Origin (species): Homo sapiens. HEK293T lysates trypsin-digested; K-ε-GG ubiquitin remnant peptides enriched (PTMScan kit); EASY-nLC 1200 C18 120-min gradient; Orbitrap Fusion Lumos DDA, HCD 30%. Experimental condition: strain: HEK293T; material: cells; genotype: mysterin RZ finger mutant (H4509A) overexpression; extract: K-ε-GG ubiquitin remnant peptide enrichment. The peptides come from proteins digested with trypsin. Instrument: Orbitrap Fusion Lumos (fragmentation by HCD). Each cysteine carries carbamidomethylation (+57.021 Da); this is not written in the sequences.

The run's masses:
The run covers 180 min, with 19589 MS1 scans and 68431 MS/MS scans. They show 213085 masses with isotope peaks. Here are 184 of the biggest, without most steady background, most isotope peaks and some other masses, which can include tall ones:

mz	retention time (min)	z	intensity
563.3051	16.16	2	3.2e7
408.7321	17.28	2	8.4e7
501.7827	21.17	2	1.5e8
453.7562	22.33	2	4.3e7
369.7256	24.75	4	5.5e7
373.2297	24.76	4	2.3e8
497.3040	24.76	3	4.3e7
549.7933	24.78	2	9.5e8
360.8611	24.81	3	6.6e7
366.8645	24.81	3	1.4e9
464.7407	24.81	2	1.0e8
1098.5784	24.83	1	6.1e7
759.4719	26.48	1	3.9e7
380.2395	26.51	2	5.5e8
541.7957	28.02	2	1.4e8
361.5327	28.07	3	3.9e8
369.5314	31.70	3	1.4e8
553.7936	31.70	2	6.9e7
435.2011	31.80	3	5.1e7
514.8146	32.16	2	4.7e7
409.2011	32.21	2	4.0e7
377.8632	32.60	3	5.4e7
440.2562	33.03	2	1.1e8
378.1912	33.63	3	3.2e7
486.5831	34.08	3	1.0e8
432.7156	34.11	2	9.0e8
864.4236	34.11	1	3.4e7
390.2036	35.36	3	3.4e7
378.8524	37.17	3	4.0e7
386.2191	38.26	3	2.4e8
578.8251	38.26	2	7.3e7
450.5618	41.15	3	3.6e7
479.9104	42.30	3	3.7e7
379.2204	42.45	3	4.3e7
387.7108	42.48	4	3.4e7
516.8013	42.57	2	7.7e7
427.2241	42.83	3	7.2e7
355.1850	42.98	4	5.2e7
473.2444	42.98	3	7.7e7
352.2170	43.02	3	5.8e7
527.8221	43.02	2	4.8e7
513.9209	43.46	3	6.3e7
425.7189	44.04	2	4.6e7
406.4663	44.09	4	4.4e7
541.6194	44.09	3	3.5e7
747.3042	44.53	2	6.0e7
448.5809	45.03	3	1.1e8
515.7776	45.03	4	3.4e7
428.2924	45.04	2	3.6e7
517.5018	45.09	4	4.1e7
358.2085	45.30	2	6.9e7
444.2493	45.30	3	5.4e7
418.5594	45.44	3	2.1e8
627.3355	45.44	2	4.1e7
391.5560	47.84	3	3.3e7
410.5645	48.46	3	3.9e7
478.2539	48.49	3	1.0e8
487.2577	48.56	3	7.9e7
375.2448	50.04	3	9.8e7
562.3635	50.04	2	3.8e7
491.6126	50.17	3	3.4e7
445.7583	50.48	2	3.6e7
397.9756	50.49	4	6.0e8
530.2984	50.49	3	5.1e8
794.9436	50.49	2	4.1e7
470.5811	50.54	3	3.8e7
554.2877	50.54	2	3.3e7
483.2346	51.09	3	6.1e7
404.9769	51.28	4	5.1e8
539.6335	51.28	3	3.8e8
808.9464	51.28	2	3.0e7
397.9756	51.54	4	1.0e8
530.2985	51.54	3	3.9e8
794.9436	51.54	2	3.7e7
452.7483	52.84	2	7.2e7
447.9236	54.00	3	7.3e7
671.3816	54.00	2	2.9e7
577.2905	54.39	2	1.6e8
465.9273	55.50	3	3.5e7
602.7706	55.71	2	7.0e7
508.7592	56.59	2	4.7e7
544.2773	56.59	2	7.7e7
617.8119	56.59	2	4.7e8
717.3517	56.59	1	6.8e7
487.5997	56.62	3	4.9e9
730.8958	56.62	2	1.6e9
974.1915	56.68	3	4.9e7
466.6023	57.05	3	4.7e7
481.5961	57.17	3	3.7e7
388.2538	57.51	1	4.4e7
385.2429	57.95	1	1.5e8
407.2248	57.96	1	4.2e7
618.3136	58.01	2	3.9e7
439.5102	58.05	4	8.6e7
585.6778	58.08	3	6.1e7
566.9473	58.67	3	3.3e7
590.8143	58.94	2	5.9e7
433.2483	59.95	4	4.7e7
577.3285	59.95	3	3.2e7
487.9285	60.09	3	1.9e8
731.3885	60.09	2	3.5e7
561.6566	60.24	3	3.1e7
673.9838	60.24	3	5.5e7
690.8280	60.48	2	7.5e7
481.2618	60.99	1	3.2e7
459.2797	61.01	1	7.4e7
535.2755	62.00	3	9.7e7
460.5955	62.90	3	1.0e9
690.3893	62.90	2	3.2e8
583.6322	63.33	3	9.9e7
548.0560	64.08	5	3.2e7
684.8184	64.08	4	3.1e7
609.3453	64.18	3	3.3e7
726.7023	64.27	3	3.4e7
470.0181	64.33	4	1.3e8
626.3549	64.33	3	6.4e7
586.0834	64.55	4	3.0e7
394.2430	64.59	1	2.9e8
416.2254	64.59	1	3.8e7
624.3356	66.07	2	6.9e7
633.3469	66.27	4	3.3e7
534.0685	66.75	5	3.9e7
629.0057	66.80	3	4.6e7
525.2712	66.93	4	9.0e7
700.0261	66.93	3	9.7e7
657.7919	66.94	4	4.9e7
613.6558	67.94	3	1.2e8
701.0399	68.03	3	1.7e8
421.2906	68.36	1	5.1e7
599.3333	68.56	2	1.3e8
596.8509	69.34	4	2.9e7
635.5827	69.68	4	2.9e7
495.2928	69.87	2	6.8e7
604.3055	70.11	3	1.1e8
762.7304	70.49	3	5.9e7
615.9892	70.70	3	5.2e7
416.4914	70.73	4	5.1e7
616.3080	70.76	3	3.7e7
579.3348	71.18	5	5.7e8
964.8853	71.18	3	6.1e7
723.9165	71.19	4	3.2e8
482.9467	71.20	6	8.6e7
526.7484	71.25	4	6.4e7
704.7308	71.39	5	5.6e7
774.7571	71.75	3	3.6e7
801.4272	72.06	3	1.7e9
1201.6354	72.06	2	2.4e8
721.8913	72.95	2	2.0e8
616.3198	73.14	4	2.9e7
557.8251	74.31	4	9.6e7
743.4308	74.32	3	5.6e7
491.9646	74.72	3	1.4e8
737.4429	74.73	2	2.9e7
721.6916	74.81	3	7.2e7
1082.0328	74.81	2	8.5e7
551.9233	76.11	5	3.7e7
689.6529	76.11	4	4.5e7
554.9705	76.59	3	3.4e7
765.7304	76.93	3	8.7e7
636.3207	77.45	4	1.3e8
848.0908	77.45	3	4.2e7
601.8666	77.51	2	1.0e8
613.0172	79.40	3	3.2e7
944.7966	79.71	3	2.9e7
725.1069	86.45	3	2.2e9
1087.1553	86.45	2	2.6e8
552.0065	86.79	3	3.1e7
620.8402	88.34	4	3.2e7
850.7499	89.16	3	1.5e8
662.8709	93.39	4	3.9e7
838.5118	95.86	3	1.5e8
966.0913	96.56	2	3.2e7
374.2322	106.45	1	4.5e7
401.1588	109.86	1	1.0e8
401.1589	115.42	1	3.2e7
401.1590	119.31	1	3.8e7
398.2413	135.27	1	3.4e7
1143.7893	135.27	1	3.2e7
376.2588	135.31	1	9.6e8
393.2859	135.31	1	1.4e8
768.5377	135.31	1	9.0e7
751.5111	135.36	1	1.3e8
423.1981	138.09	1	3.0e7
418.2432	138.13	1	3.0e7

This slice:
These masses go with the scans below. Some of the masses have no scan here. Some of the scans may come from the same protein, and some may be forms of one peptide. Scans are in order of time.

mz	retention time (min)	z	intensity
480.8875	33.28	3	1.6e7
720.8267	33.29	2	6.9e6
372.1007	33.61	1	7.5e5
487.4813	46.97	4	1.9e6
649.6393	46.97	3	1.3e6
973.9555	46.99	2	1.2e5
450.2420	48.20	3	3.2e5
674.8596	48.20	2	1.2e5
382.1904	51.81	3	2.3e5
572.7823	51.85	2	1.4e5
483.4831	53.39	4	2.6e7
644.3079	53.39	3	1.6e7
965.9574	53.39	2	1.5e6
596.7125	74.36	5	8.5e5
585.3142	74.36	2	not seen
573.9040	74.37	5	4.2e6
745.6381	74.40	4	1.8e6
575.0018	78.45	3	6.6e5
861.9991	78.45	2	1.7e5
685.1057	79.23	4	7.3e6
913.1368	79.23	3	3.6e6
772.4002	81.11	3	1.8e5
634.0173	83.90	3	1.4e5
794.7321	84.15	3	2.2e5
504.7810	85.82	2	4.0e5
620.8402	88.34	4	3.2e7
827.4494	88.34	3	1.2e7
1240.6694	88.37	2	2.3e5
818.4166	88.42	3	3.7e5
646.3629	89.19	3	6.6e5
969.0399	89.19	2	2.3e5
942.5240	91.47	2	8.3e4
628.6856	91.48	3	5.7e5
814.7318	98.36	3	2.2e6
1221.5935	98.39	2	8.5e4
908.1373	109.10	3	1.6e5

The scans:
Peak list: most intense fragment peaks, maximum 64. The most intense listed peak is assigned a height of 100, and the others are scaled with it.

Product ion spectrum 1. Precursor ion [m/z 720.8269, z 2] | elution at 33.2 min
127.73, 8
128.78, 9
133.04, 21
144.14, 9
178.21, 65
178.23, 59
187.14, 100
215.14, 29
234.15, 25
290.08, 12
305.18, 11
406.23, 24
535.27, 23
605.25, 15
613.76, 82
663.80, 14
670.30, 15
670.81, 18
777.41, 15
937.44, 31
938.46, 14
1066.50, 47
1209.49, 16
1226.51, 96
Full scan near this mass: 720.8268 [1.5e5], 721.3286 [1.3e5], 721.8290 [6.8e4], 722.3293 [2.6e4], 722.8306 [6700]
Possible peptides: {"TLCECK[GG]ETASK": "99%"}
From: E3 ubiquitin-protein ligase RNF213 (RNF213, Q63HN8)
Fragment annotation:
234.15	y(2)
305.18	y(3)
406.23	y(4)
535.27	y(5)
777.41	y(6)
937.44	y(7)
1066.50	y(8)
1226.51	y(9)
613.76	y(9)++
670.30	y(10)++
215.14	b(2)
1209.49	y(9)-NH3
605.25	y(9)-NH3++
187.14	a(2)
133.04	imm C(cam)

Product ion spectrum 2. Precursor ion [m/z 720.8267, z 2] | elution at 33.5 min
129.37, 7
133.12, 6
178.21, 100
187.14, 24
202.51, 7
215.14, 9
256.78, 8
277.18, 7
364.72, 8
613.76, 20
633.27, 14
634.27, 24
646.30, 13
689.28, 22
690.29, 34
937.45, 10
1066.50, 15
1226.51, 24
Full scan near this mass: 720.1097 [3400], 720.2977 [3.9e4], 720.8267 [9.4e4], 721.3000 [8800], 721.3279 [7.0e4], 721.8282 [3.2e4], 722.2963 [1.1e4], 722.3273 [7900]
Same precursor as scan 1 and at about the same time. Shared peaks include that scan's b(2), y(7), y(8), y(9) and y(9)++.
Possible peptides: {"TLCECK[GG]ETASK": "70%", "TLCECKETASK[GG]": "15%"}
From: E3 ubiquitin-protein ligase RNF213 (RNF213, Q63HN8)
Fragment annotation, taking the likeliest candidate:
937.45	y(7)
1066.50	y(8)
1226.51	y(9)
613.76	y(9)++
215.14	b(2)
187.14	a(2)
633.27	internal-CK[GG]ET

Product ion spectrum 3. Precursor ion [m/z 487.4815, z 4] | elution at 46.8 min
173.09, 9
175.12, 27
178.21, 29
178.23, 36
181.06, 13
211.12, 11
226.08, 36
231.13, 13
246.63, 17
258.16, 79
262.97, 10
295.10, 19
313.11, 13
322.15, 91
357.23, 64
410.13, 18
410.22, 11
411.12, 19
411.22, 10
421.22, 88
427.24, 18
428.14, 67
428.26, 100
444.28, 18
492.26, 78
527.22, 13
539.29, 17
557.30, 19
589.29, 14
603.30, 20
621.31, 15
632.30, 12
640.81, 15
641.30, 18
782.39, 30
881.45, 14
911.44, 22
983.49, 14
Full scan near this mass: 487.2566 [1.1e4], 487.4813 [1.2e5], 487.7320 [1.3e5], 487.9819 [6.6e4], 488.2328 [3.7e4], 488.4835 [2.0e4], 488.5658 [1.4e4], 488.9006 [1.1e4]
Possible peptides: {"ENSDVK[GG]THGPFEAVM[Oxidation]R": "90%"}
From: E3 ubiquitin-protein ligase RNF213 (RNF213, Q63HN8)
Fragment annotation:
175.12	y(1)
322.15	y(2)
421.22	y(3)
211.12	y(3)++
492.26	y(4)
246.63	y(4)++
621.31	y(5)
258.16	y(2)-CH4SO
357.23	y(3)-CH4SO
428.26	y(4)-CH4SO
557.30	y(5)-CH4SO
603.30	y(5)-H2O
226.08	b(2)-H2O
313.11	b(3)-H2O
428.14	b(4)-H2O
527.22	b(5)-H2O

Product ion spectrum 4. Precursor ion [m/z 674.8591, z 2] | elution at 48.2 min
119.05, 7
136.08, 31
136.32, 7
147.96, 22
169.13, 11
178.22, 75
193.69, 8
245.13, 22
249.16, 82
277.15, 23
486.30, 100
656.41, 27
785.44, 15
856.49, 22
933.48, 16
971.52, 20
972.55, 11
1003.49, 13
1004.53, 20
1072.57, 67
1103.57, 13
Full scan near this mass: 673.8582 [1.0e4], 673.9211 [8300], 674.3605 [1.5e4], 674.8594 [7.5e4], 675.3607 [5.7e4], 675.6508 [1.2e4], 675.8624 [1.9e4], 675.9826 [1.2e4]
Possible peptides: {"YITDAEGLPK[GG]K": "90%", "YITDAEGLPKK[GG]": "10%"}
From: E3 ubiquitin-protein ligase RNF213 (RNF213, Q63HN8)
Fragment annotation, taking the likeliest candidate:
486.30	y(3)
656.41	y(5)
785.44	y(6)
856.49	y(7)
971.52	y(8)
1072.57	y(9)
277.15	b(2)
249.16	a(2)
136.08	imm Y

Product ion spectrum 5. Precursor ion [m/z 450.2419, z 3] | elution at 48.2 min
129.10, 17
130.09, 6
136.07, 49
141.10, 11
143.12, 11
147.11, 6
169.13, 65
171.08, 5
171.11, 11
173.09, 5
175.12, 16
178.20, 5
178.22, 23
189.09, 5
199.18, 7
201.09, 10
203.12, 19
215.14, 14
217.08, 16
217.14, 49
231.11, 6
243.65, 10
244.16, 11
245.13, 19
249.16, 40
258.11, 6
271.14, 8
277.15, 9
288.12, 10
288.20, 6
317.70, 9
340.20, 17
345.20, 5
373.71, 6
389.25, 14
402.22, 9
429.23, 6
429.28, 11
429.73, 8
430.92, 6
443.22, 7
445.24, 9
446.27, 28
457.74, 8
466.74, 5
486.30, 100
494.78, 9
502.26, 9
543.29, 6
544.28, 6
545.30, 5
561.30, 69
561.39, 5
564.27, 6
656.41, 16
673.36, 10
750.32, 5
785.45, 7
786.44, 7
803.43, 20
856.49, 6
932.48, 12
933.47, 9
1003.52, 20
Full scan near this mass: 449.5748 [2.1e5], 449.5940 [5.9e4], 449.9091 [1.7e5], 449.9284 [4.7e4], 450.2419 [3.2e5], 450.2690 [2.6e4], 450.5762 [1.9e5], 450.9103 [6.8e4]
Same neutral mass as scan 4, in a different charge state and at about the same time. Shared peaks include scan 4's b(2), y(3), y(5), y(6) and y(7).
Possible peptides: {"YITDAEGLPK[GG]K": "99%"}
From: E3 ubiquitin-protein ligase RNF213 (RNF213, Q63HN8)
Fragment annotation:
147.11	y(1)
389.25	y(2)
486.30	y(3)
243.65	y(3)++
656.41	y(5)
785.45	y(6)
856.49	y(7)
277.15	b(2)
564.27	b(5)
750.32	b(7)
129.10	y(1)-H2O
130.09	y(1)-NH3
249.16	a(2)
258.11	internal-AEG
288.12	internal-TDA
136.07	imm Y

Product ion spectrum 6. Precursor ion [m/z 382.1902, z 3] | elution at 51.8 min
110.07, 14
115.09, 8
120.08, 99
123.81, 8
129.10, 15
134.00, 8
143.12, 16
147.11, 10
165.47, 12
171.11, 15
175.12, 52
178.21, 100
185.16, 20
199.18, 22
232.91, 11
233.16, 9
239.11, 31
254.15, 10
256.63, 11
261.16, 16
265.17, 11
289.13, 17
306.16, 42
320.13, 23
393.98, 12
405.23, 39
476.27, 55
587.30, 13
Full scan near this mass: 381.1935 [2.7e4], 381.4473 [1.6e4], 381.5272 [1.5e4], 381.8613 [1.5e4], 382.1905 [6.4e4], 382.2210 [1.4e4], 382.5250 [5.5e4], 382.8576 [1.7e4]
Possible peptides: {"THGPFEAVMR": "90%"}
From: E3 ubiquitin-protein ligase RNF213 (RNF213, Q63HN8)
Fragment annotation:
175.12	y(1)
306.16	y(2)
405.23	y(3)
476.27	y(4)
239.11	b(2)
289.13	y(2)-NH3
587.30	y(5)-H2O
143.12	internal-AV-CO
171.11	internal-AV
110.07	imm H
120.08	imm F

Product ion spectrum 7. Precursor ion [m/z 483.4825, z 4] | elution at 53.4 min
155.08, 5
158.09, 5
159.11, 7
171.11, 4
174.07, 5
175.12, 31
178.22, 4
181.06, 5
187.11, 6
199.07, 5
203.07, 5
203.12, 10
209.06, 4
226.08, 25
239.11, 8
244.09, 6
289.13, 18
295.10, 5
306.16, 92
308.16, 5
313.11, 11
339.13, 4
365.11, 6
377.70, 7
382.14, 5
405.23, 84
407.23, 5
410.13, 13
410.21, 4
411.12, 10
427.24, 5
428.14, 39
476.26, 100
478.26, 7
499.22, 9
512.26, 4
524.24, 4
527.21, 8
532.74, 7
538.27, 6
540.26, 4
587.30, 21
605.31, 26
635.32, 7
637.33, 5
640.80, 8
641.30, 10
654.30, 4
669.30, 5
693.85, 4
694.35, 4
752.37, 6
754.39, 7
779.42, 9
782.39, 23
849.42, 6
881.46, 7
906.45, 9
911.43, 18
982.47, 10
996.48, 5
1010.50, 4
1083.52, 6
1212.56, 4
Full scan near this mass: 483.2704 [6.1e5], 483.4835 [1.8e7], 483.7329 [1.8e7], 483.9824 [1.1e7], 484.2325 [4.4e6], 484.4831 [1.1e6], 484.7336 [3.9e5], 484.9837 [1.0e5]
Compared with scan 3, the neutral mass is about 16.00 Da lighter. Shared peaks include that scan's y(1). Moved by the same mass, divided by the ion's charge: that scan's y(2) to 306.16, y(3) to 405.23, y(3)++ to 203.12, y(4) to 476.26, y(5) to 605.31.
Possible peptides: {"ENSDVK[GG]THGPFEAVMR": "99%"}
From: E3 ubiquitin-protein ligase RNF213 (RNF213, Q63HN8)
Fragment annotation:
175.12	y(1)
306.16	y(2)
405.23	y(3)
203.12	y(3)++
476.26	y(4)
605.31	y(5)
752.37	y(6)
849.42	y(7)
906.45	y(8)
693.85	y(11)++
244.09	b(2)
158.09	y(1)-NH3
289.13	y(2)-NH3
587.30	y(5)-H2O
226.08	b(2)-H2O
313.11	b(3)-H2O
428.14	b(4)-H2O
527.21	b(5)-H2O
532.74	b(9)-H2O++
155.08	internal-GP
171.11	internal-AV
203.07	internal-SD
239.11	internal-TH
538.27	internal-K[GG]THG
694.35	y(11)++ isotope

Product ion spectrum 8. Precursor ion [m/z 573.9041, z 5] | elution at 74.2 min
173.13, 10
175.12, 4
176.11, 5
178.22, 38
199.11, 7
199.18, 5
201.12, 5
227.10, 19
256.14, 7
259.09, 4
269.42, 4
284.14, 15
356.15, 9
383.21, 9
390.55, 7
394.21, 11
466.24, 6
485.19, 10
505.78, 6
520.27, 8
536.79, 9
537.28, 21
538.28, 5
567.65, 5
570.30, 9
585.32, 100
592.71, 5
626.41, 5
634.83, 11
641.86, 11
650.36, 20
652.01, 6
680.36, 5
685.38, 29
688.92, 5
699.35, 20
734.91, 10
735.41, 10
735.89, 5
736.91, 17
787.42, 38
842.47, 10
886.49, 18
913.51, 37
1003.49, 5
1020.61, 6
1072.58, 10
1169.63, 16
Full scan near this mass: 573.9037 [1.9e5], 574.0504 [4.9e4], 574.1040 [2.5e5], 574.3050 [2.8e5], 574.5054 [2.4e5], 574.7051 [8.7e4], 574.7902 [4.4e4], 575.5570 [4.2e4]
Possible peptides: {"K[GG]LKAASEAPEEEVSLPWVHLAYQR": "55%", "KLK[GG]AASEAPEEEVSLPWVHLAYQR": "45%"}
From: E3 ubiquitin-protein ligase RNF213 (RNF213, Q63HN8)
Fragment annotation, taking the likeliest candidate:
175.12	y(1)
466.24	y(3)
537.28	y(4)
650.36	y(5)
787.42	y(6)
394.21	y(6)++
886.49	y(7)
1072.58	y(8)
536.79	y(8)++
1169.63	y(9)
585.32	y(9)++
390.55	y(9)+++
641.86	y(10)++
685.38	y(11)++
734.91	y(12)++
626.41	b(5)
842.47	b(7)
913.51	b(8)
570.30	b(10)++
634.83	b(11)++
699.35	b(12)++
173.13	internal-SL-CO
199.11	internal-PE-CO
201.12	internal-SL
227.10	internal-PE
256.14	internal-PW-CO
259.09	internal-EE
284.14	internal-PW
356.15	internal-PEE
383.21	internal-PWV
485.19	internal-PEEE
520.27	internal-PWVH
735.41	y(12)++ isotope

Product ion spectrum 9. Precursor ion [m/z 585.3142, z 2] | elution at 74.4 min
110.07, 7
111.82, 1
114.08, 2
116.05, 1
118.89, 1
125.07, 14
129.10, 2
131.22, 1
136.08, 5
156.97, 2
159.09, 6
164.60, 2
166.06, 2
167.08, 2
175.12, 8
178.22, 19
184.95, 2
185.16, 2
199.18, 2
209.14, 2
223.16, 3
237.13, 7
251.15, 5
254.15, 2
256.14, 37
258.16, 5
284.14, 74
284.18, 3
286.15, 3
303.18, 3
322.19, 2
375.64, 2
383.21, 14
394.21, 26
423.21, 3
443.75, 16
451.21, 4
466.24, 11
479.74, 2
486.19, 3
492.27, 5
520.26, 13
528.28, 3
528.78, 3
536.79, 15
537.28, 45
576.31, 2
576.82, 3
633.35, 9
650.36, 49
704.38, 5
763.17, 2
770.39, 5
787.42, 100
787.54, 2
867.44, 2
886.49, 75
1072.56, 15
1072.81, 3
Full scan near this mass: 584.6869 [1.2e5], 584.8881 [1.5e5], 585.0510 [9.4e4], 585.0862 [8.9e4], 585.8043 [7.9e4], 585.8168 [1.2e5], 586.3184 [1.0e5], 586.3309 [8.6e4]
Possible peptides: {"PWVHLAYQR": "99%"}
From: E3 ubiquitin-protein ligase RNF213 (RNF213, Q63HN8)
Fragment annotation:
175.12	y(1)
303.18	y(2)
466.24	y(3)
537.28	y(4)
650.36	y(5)
787.42	y(6)
394.21	y(6)++
886.49	y(7)
443.75	y(7)++
1072.56	y(8)
536.79	y(8)++
284.14	b(2)
383.21	b(3)
520.26	b(4)
633.35	b(5)
704.38	b(6)
867.44	b(7)
286.15	y(2)-NH3
770.39	y(6)-NH3
528.28	y(8)-NH3++
256.14	a(2)
492.27	a(4)
576.31	p-H2O++
209.14	internal-VH-CO
223.16	internal-HL-CO
237.13	internal-VH
251.15	internal-HL
423.21	internal-WVH
110.07	imm H
136.08	imm Y
159.09	imm W
528.78	y(8)-NH3++ isotope

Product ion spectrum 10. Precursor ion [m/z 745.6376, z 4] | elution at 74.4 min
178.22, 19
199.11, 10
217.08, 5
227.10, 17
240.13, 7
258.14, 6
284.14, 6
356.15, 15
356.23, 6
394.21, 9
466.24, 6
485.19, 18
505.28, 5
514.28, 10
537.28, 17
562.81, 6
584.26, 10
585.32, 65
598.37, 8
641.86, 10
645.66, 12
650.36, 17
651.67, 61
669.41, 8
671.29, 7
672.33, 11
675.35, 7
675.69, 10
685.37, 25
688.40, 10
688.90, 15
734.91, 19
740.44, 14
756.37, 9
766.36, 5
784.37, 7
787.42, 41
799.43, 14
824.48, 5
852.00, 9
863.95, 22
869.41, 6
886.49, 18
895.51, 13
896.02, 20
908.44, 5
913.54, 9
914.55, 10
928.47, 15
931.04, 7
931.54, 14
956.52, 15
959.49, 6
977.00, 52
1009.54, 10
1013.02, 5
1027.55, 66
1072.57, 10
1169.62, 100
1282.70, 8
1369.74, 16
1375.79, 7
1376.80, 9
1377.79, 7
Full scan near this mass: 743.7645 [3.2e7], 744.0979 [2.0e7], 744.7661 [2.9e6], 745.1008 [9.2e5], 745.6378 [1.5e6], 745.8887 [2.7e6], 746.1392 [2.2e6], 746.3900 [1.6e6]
Compared with scan 9, this peptide measures about 1809.91 Da heavier. Shared peaks include that scan's y(3), y(4), y(5), y(6), y(6)++, y(7) and y(8).
Possible peptides: {"K[GG]LK[GG]AASEAPEEEVSLPWVHLAYQR": "60%", "other": "40%"}
From: E3 ubiquitin-protein ligase RNF213 (RNF213, Q63HN8), if the peptide is right
Fragment annotation:
466.24	y(3)
537.28	y(4)
650.36	y(5)
787.42	y(6)
394.21	y(6)++
886.49	y(7)
1072.57	y(8)
1169.62	y(9)
585.32	y(9)++
1282.70	y(10)
641.86	y(10)++
1369.74	y(11)
685.37	y(11)++
734.91	y(12)++
799.43	y(13)++
863.95	y(14)++
928.47	y(15)++
977.00	y(16)++
651.67	y(16)+++
675.35	y(17)+++
356.23	b(2)
598.37	b(3)
669.41	b(4)
740.44	b(5)
956.52	b(7)
1027.55	b(8)
514.28	b(8)++
562.81	b(9)++
756.37	b(12)++
1009.54	b(8)-H2O
505.28	b(8)-H2O++
199.11	internal-PE-CO
217.08	internal-SE
227.10	internal-PE
284.14	internal-PW
356.15	internal-PEE
485.19	internal-PEEE
584.26	internal-PEEEV
671.29	internal-PEEEVS
675.69	y(17)+++ isotope

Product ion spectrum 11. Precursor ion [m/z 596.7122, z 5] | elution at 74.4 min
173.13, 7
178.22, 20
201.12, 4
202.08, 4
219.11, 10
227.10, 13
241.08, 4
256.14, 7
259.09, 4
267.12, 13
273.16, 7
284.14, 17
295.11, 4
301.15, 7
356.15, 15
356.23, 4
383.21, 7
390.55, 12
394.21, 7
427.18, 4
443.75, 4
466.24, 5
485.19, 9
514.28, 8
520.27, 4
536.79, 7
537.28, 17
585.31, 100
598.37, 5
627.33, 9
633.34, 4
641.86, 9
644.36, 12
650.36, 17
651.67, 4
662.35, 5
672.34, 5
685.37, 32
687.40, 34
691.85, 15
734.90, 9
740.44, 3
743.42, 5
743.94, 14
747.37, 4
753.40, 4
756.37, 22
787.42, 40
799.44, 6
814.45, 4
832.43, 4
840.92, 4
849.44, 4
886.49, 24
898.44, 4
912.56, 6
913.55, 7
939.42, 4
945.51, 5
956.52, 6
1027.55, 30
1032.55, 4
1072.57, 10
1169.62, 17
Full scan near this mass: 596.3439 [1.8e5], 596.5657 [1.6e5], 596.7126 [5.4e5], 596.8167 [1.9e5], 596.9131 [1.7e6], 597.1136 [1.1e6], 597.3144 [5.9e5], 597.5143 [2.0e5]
Relative to scan 9, the neutral mass is about 1809.91 Da heavier. Recurring here: scan 9's y(4), y(5), y(6), y(6)++, y(7), y(7)++, y(8) and y(8)++.
Possible peptides: {"K[GG]LK[GG]AASEAPEEEVSLPWVHLAYQR": "65%", "other": "35%"}
From: E3 ubiquitin-protein ligase RNF213 (RNF213, Q63HN8), if the peptide is right
Fragment annotation:
466.24	y(3)
537.28	y(4)
650.36	y(5)
787.42	y(6)
394.21	y(6)++
886.49	y(7)
443.75	y(7)++
1072.57	y(8)
536.79	y(8)++
1169.62	y(9)
585.31	y(9)++
390.55	y(9)+++
641.86	y(10)++
685.37	y(11)++
734.90	y(12)++
651.67	y(16)+++
747.37	y(19)+++
356.23	b(2)
598.37	b(3)
740.44	b(5)
956.52	b(7)
1027.55	b(8)
514.28	b(8)++
627.33	b(10)++
691.85	b(11)++
756.37	b(12)++
173.13	internal-SL-CO
201.12	internal-SL
227.10	internal-PE
241.08	internal-EE-H2O
256.14	internal-PW-CO
259.09	internal-EE
284.14	internal-PW
356.15	internal-PEE
383.21	internal-PWV
427.18	internal-EAPE
485.19	internal-PEEE
520.27	internal-PWVH

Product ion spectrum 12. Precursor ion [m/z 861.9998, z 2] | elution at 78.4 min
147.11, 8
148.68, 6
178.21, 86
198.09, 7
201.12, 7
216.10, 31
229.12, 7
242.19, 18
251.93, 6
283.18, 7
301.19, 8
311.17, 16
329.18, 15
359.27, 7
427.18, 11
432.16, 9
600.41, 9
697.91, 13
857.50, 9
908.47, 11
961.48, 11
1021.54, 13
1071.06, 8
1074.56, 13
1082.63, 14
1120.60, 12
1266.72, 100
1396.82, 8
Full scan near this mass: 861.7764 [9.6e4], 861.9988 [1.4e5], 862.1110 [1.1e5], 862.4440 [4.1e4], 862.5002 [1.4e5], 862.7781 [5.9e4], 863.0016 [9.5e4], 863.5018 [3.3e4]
Possible peptides: {"NTLKPSPQAWLQLVK": "99%"}
From: E3 ubiquitin-protein ligase RNF213 (RNF213, Q63HN8)
Fragment annotation:
147.11	y(1)
359.27	y(3)
600.41	y(5)
1082.63	y(9)
1266.72	y(11)
697.91	y(12)++
216.10	b(2)
329.18	b(3)
198.09	b(2)-H2O
311.17	b(3)-H2O
301.19	a(3)
242.19	internal-LK

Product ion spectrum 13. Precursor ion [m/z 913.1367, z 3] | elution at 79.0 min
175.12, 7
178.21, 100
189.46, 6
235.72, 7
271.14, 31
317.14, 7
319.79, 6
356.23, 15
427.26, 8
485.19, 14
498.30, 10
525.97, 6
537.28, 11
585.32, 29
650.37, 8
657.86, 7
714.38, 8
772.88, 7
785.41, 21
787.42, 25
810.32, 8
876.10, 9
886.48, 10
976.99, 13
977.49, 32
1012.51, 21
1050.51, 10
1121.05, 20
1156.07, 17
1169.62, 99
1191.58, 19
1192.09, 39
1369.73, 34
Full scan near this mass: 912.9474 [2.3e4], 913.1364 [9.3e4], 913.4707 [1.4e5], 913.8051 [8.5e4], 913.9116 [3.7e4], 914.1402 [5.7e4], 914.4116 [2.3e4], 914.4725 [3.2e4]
Compared with scan 9, this peptide measures about 1567.77 Da heavier. Shared peaks include scan 9's y(1), y(4), y(5), y(6) and y(7).
Possible peptides: {"LK[GG]AASEAPEEEVSLPWVHLAYQR": "99%"}
From: E3 ubiquitin-protein ligase RNF213 (RNF213, Q63HN8)
Fragment annotation:
175.12	y(1)
537.28	y(4)
650.37	y(5)
787.42	y(6)
886.48	y(7)
1169.62	y(9)
585.32	y(9)++
1369.73	y(11)
976.99	y(16)++
1012.51	y(17)++
1156.07	y(20)++
1191.58	y(21)++
356.23	b(2)
427.26	b(3)
498.30	b(4)
714.38	b(6)
785.41	b(7)
485.19	internal-PEEE

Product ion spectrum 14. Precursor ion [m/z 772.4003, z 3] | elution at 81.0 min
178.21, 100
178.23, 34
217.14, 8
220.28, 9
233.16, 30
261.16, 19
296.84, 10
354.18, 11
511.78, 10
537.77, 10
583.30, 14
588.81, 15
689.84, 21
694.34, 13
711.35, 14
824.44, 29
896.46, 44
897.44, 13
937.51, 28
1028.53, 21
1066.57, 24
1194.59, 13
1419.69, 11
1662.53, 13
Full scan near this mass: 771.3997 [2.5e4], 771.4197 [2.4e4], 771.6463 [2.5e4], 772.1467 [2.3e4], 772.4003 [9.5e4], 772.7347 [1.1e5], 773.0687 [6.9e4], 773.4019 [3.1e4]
Possible peptides: {"FLAQLHGEPQQELLQCYLK": "90%"}
From: E3 ubiquitin-protein ligase RNF213 (RNF213, Q63HN8)
Fragment annotation:
583.30	y(4)
711.35	y(5)
824.44	y(6)
937.51	y(7)
1066.57	y(8)
261.16	b(2)
896.46	b(8)
689.84	b(12)++
588.81	y(9)-H2O++
233.16	a(2)

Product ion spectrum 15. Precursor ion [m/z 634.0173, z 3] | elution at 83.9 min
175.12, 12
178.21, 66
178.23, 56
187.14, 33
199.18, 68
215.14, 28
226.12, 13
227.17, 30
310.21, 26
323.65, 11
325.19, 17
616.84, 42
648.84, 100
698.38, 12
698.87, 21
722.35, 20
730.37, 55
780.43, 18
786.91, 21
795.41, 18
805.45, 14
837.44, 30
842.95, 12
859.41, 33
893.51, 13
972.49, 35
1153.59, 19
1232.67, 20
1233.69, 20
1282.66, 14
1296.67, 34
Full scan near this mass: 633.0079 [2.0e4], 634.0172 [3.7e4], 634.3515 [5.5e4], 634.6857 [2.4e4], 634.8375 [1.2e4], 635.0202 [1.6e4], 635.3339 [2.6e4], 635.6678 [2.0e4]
Possible peptides: {"ILTIYPQVLHSLM[Oxidation]EAR": "99%"}
From: E3 ubiquitin-protein ligase RNF213 (RNF213, Q63HN8)
Fragment annotation:
175.12	y(1)
722.35	y(6)
859.41	y(7)
972.49	y(8)
1296.67	y(11)
648.84	y(11)++
730.37	y(12)++
786.91	y(13)++
837.44	y(14)++
227.17	b(2)
795.41	y(7)-CH4SO
1232.67	y(11)-CH4SO
616.84	y(11)-CH4SO++
698.38	y(12)-CH4SO++
310.21	b(3)-H2O
199.18	a(2)
187.14	internal-LT-CO
215.14	internal-LT
226.12	internal-PQ
325.19	internal-PQV

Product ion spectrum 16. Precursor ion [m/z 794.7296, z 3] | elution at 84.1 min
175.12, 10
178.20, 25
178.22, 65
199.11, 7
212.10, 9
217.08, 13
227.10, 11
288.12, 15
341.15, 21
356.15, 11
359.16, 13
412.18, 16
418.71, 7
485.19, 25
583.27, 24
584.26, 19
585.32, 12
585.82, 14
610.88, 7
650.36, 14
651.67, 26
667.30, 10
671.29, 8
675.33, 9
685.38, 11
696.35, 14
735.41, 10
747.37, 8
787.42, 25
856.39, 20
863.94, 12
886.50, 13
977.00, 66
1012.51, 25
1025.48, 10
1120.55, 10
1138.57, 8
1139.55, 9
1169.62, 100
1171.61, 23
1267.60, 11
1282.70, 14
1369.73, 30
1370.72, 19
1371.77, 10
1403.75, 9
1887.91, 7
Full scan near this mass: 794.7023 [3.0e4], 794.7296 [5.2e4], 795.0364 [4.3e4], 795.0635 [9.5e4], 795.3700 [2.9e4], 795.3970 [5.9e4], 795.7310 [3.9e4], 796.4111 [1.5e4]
Compared with scan 9, the neutral mass is about 1212.55 Da heavier. The peaks in common include that scan's y(1), y(5), y(6) and y(7).
Possible peptides: {"AASEAPEEEVSLPWVHLAYQR": "99%"}
From: E3 ubiquitin-protein ligase RNF213 (RNF213, Q63HN8)
Fragment annotation:
175.12	y(1)
650.36	y(5)
787.42	y(6)
886.50	y(7)
1169.62	y(9)
585.32	y(9)++
1282.70	y(10)
1369.73	y(11)
685.38	y(11)++
863.94	y(14)++
977.00	y(16)++
1012.51	y(17)++
1120.55	y(19)++
747.37	y(19)+++
359.16	b(4)
212.10	b(3)-H2O
341.15	b(4)-H2O
412.18	b(5)-H2O
199.11	internal-PE-CO
217.08	internal-SE
227.10	internal-PE
288.12	internal-ASE
356.15	internal-PEE
485.19	internal-PEEE
584.26	internal-PEEEV
671.29	internal-PEEEVS
585.82	y(9)++ isotope

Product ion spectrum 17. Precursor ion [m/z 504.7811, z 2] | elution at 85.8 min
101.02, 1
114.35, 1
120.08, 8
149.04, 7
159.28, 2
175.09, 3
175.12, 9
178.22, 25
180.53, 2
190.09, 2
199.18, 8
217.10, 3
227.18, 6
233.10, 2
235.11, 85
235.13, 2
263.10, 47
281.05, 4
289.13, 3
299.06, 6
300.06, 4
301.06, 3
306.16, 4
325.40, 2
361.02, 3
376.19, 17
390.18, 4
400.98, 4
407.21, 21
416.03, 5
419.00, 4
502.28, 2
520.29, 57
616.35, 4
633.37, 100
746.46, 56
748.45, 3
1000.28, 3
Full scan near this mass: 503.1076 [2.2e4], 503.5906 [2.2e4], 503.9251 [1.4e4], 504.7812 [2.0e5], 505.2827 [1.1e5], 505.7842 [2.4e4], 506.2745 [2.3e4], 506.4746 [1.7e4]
Possible peptides: {"DFILLTMR": "99%"}
From: E3 ubiquitin-protein ligase RNF213 (RNF213, Q63HN8)
Fragment annotation:
175.12	y(1)
306.16	y(2)
407.21	y(3)
520.29	y(4)
633.37	y(5)
746.46	y(6)
263.10	b(2)
376.19	b(3)
289.13	y(2)-NH3
390.18	y(3)-NH3
502.28	y(4)-H2O
235.11	a(2)
199.18	internal-IL-CO
227.18	internal-IL
233.10	internal-TM
120.08	imm F

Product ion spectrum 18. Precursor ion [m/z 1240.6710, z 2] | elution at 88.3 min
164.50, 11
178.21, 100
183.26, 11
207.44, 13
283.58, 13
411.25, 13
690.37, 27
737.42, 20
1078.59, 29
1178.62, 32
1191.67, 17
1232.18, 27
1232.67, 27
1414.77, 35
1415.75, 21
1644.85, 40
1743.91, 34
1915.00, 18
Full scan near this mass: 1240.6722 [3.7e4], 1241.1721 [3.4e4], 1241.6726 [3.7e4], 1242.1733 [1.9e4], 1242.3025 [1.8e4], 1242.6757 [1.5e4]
Possible peptides: {"VPELQGLVTEHVFLLDK[GG]CLR": "90%"}
From: E3 ubiquitin-protein ligase RNF213 (RNF213, Q63HN8)
Fragment annotation:
690.37	y(4)
1178.62	y(8)
1414.77	y(10)
1644.85	y(12)
1743.91	y(13)
737.42	b(7)

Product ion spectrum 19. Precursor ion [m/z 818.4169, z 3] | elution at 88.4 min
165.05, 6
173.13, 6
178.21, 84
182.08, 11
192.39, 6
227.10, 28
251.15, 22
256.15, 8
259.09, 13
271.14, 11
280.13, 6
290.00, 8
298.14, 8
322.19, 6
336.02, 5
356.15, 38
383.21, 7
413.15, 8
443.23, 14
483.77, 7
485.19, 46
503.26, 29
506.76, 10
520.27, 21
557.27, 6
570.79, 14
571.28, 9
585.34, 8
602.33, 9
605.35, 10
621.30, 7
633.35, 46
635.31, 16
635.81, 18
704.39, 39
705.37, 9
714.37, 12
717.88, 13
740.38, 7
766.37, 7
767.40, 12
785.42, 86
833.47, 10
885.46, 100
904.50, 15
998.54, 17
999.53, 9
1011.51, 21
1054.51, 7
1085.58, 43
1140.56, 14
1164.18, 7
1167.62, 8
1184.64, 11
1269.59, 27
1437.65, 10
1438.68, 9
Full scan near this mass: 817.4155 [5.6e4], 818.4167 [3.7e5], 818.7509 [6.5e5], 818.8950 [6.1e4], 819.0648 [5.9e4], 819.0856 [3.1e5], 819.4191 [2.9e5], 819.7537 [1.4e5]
Relative to scan 13, the neutral mass is about 284.16 Da lighter. Shared peaks include that scan's b(6) and b(7). Shifted by that mass, divided by the ion's charge: scan 13's y(6) to 503.26 (y(4) here), y(9) to 885.46 (y(7) here), y(9)++ to 443.23 (y(7)++ here), y(11) to 1085.58 (y(9) here).
Possible peptides: {"LK[GG]AASEAPEEEVSLPWVHLAY": "99%"}
From: E3 ubiquitin-protein ligase RNF213 (RNF213, Q63HN8)
Fragment annotation:
182.08	y(1)
503.26	y(4)
602.33	y(5)
885.46	y(7)
443.23	y(7)++
998.54	y(8)
1085.58	y(9)
1184.64	y(10)
585.34	b(5)
714.37	b(6)
785.42	b(7)
1011.51	b(9)
1140.56	b(10)
570.79	b(10)++
1269.59	b(11)
635.31	b(11)++
767.40	b(7)-H2O
1438.68	b(13)-NH3
227.10	internal-PE
251.15	internal-HL
259.09	internal-EE
280.13	internal-EAP-H2O
298.14	internal-EAP
322.19	internal-HLA
356.15	internal-PEE
383.21	internal-PWV
485.19	internal-PEEE
520.27	internal-PWVH
633.35	internal-PWVHL
704.39	internal-PWVHLA
635.81	b(11)++ isotope

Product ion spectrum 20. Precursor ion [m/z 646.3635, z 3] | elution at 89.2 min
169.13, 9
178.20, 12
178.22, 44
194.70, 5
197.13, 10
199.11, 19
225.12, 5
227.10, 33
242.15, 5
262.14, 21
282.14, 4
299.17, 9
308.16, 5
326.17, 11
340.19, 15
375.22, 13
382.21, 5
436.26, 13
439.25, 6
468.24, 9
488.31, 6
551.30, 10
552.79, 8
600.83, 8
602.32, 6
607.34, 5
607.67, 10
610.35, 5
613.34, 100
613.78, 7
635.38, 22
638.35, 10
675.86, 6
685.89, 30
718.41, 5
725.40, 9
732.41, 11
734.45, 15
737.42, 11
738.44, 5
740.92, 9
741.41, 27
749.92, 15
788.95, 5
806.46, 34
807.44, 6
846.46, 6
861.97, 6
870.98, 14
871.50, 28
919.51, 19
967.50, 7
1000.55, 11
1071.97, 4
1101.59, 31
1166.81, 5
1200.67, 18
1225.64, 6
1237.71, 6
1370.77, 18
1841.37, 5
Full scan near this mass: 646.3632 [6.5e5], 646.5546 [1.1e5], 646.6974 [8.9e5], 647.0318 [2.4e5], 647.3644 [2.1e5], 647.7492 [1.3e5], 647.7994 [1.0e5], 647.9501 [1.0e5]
Against scan 18, the neutral mass is about 543.26 Da lighter. The peaks in common include that scan's b(7). Shifted by that mass: that scan's y(10) to 871.50 (y(7) here), y(12) to 1101.59 (y(9) here), y(13) to 1200.67 (y(10) here).
Possible peptides: {"VPELQGLVTEHVFLLDK": "99%"}
From: E3 ubiquitin-protein ligase RNF213 (RNF213, Q63HN8)
Fragment annotation:
262.14	y(2)
375.22	y(3)
488.31	y(4)
635.38	y(5)
734.45	y(6)
871.50	y(7)
436.26	y(7)++
1000.55	y(8)
1101.59	y(9)
551.30	y(9)++
1200.67	y(10)
600.83	y(10)++
1370.77	y(12)
685.89	y(12)++
749.92	y(13)++
806.46	y(14)++
870.98	y(15)++
919.51	y(16)++
613.34	y(16)+++
197.13	b(2)
326.17	b(3)
439.25	b(4)
737.42	b(7)
602.32	b(11)++
725.40	b(13)++
740.92	y(13)-H2O++
741.41	y(13)-NH3++
861.97	y(15)-H2O++
308.16	b(3)-H2O
169.13	a(2)
199.11	internal-PE-CO
227.10	internal-PE
242.15	internal-LQ
299.17	internal-LQG
340.19	internal-PEL
468.24	internal-PELQ
638.35	internal-PELQGL

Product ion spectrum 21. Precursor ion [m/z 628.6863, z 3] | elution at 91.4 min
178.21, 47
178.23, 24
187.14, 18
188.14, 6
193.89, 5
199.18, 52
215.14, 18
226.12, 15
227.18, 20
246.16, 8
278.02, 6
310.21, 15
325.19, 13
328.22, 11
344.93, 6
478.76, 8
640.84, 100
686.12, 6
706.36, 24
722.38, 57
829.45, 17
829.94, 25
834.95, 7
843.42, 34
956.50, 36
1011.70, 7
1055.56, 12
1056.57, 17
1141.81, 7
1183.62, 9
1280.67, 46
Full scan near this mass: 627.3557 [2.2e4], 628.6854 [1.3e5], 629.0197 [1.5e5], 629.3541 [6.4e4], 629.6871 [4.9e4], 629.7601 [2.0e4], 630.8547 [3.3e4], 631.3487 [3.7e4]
Compared with scan 15, this peptide measures about 15.99 Da lighter. Shared peaks include scan 15's b(2). Moved by the same mass, divided by the ion's charge: scan 15's y(6) to 706.36, y(7) to 843.42, y(8) to 956.50, y(11) to 1280.67, y(11)++ to 640.84.
Possible peptides: {"ILTIYPQVLHSLMEAR": "99%"}
From: E3 ubiquitin-protein ligase RNF213 (RNF213, Q63HN8)
Fragment annotation:
246.16	y(2)
706.36	y(6)
843.42	y(7)
956.50	y(8)
478.76	y(8)++
1055.56	y(9)
1183.62	y(10)
1280.67	y(11)
640.84	y(11)++
722.38	y(12)++
829.45	y(14)++
227.18	b(2)
328.22	b(3)
310.21	b(3)-H2O
199.18	a(2)
187.14	internal-LT-CO
215.14	internal-LT
226.12	internal-PQ
325.19	internal-PQV

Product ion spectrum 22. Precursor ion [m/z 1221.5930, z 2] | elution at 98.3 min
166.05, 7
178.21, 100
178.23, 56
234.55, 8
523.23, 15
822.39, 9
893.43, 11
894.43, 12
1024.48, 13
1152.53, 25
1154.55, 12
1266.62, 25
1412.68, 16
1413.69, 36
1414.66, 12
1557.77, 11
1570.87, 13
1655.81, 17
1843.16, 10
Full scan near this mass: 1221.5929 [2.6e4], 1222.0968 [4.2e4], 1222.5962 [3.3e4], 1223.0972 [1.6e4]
Possible peptides: {"VSTEEELK[GG]FLQMALWSCTR": "90%"}
From: E3 ubiquitin-protein ligase RNF213 (RNF213, Q63HN8)
Fragment annotation:
523.23	y(4)
822.39	y(6)
893.43	y(7)
1024.48	y(8)
1152.53	y(9)
1412.68	y(11)
894.43	y(7) isotope

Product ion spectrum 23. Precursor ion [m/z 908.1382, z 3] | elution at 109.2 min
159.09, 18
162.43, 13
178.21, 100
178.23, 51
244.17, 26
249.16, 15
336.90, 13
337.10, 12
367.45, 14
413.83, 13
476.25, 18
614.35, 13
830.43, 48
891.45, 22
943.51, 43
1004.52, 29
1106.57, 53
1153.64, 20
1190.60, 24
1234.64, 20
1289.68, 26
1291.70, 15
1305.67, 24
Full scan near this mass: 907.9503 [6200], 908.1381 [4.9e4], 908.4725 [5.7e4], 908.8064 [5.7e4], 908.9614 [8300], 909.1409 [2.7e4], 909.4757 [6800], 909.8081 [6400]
Possible peptides: {"IKDYLEELWVQAQYITDAEGLPK": "99%"}
From: E3 ubiquitin-protein ligase RNF213 (RNF213, Q63HN8)
Fragment annotation:
244.17	y(2)
614.35	y(6)
830.43	y(8)
943.51	y(9)
1106.57	y(10)
1234.64	y(11)
1305.67	y(12)
891.45	b(7)
1004.52	b(8)
1190.60	b(9)
1289.68	b(10)
476.25	internal-AQYI
159.09	imm W

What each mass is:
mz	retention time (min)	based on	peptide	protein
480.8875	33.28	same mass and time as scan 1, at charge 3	TLCECK[GG]ETASK	RNF213
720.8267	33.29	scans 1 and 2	TLCECK[GG]ETASK	RNF213
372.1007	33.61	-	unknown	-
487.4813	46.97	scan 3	ENSDVK[GG]THGPFEAVM[Oxidation]R	RNF213
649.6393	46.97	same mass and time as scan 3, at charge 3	ENSDVK[GG]THGPFEAVM[Oxidation]R	RNF213
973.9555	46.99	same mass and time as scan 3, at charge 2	ENSDVK[GG]THGPFEAVM[Oxidation]R	RNF213
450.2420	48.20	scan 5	YITDAEGLPK[GG]K	RNF213
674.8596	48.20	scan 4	YITDAEGLPK[GG]K (site uncertain)	RNF213
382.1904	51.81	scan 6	THGPFEAVMR	RNF213
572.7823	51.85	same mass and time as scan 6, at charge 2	THGPFEAVMR	RNF213
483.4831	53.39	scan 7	ENSDVK[GG]THGPFEAVMR	RNF213
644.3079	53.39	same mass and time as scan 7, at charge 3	ENSDVK[GG]THGPFEAVMR	RNF213
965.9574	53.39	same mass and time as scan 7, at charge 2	ENSDVK[GG]THGPFEAVMR	RNF213
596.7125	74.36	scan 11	K[GG]LK[GG]AASEAPEEEVSLPWVHLAYQR (uncertain)	RNF213, if the peptide is right
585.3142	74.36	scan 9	PWVHLAYQR	RNF213
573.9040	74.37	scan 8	K[GG]LKAASEAPEEEVSLPWVHLAYQR (site uncertain)	RNF213
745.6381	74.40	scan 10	K[GG]LK[GG]AASEAPEEEVSLPWVHLAYQR (uncertain)	RNF213, if the peptide is right
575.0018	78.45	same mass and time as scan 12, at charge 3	NTLKPSPQAWLQLVK	RNF213
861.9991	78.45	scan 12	NTLKPSPQAWLQLVK	RNF213
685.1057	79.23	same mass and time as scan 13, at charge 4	LK[GG]AASEAPEEEVSLPWVHLAYQR	RNF213
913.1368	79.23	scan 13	LK[GG]AASEAPEEEVSLPWVHLAYQR	RNF213
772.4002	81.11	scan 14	FLAQLHGEPQQELLQCYLK	RNF213
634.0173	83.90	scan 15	ILTIYPQVLHSLM[Oxidation]EAR	RNF213
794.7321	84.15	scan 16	AASEAPEEEVSLPWVHLAYQR	RNF213
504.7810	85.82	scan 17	DFILLTMR	RNF213
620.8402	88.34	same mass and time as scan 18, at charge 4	VPELQGLVTEHVFLLDK[GG]CLR	RNF213
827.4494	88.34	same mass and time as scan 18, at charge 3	VPELQGLVTEHVFLLDK[GG]CLR	RNF213
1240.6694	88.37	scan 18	VPELQGLVTEHVFLLDK[GG]CLR	RNF213
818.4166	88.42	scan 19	LK[GG]AASEAPEEEVSLPWVHLAY	RNF213
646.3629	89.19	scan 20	VPELQGLVTEHVFLLDK	RNF213
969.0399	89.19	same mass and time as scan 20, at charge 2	VPELQGLVTEHVFLLDK	RNF213
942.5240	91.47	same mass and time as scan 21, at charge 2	ILTIYPQVLHSLMEAR	RNF213
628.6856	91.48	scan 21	ILTIYPQVLHSLMEAR	RNF213
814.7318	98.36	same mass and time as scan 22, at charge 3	VSTEEELK[GG]FLQMALWSCTR	RNF213
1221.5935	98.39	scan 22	VSTEEELK[GG]FLQMALWSCTR	RNF213
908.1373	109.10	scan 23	IKDYLEELWVQAQYITDAEGLPK	RNF213

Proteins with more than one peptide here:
- Scans 1, 2, 3, 4, 5, 6, 7, 8, 9, 12, 13, 14, 15, 16, 17, 18, 19, 20, 21, 22 and 23: 17 peptides of E3 ubiquitin-protein ligase RNF213 (RNF213, Q63HN8). These scans cover residues 3715-3738, 3751-3820, 3831-3846, 3873-3887 and 3941-3987 of its 5207 residues. Scans 10 and 11 may belong here too.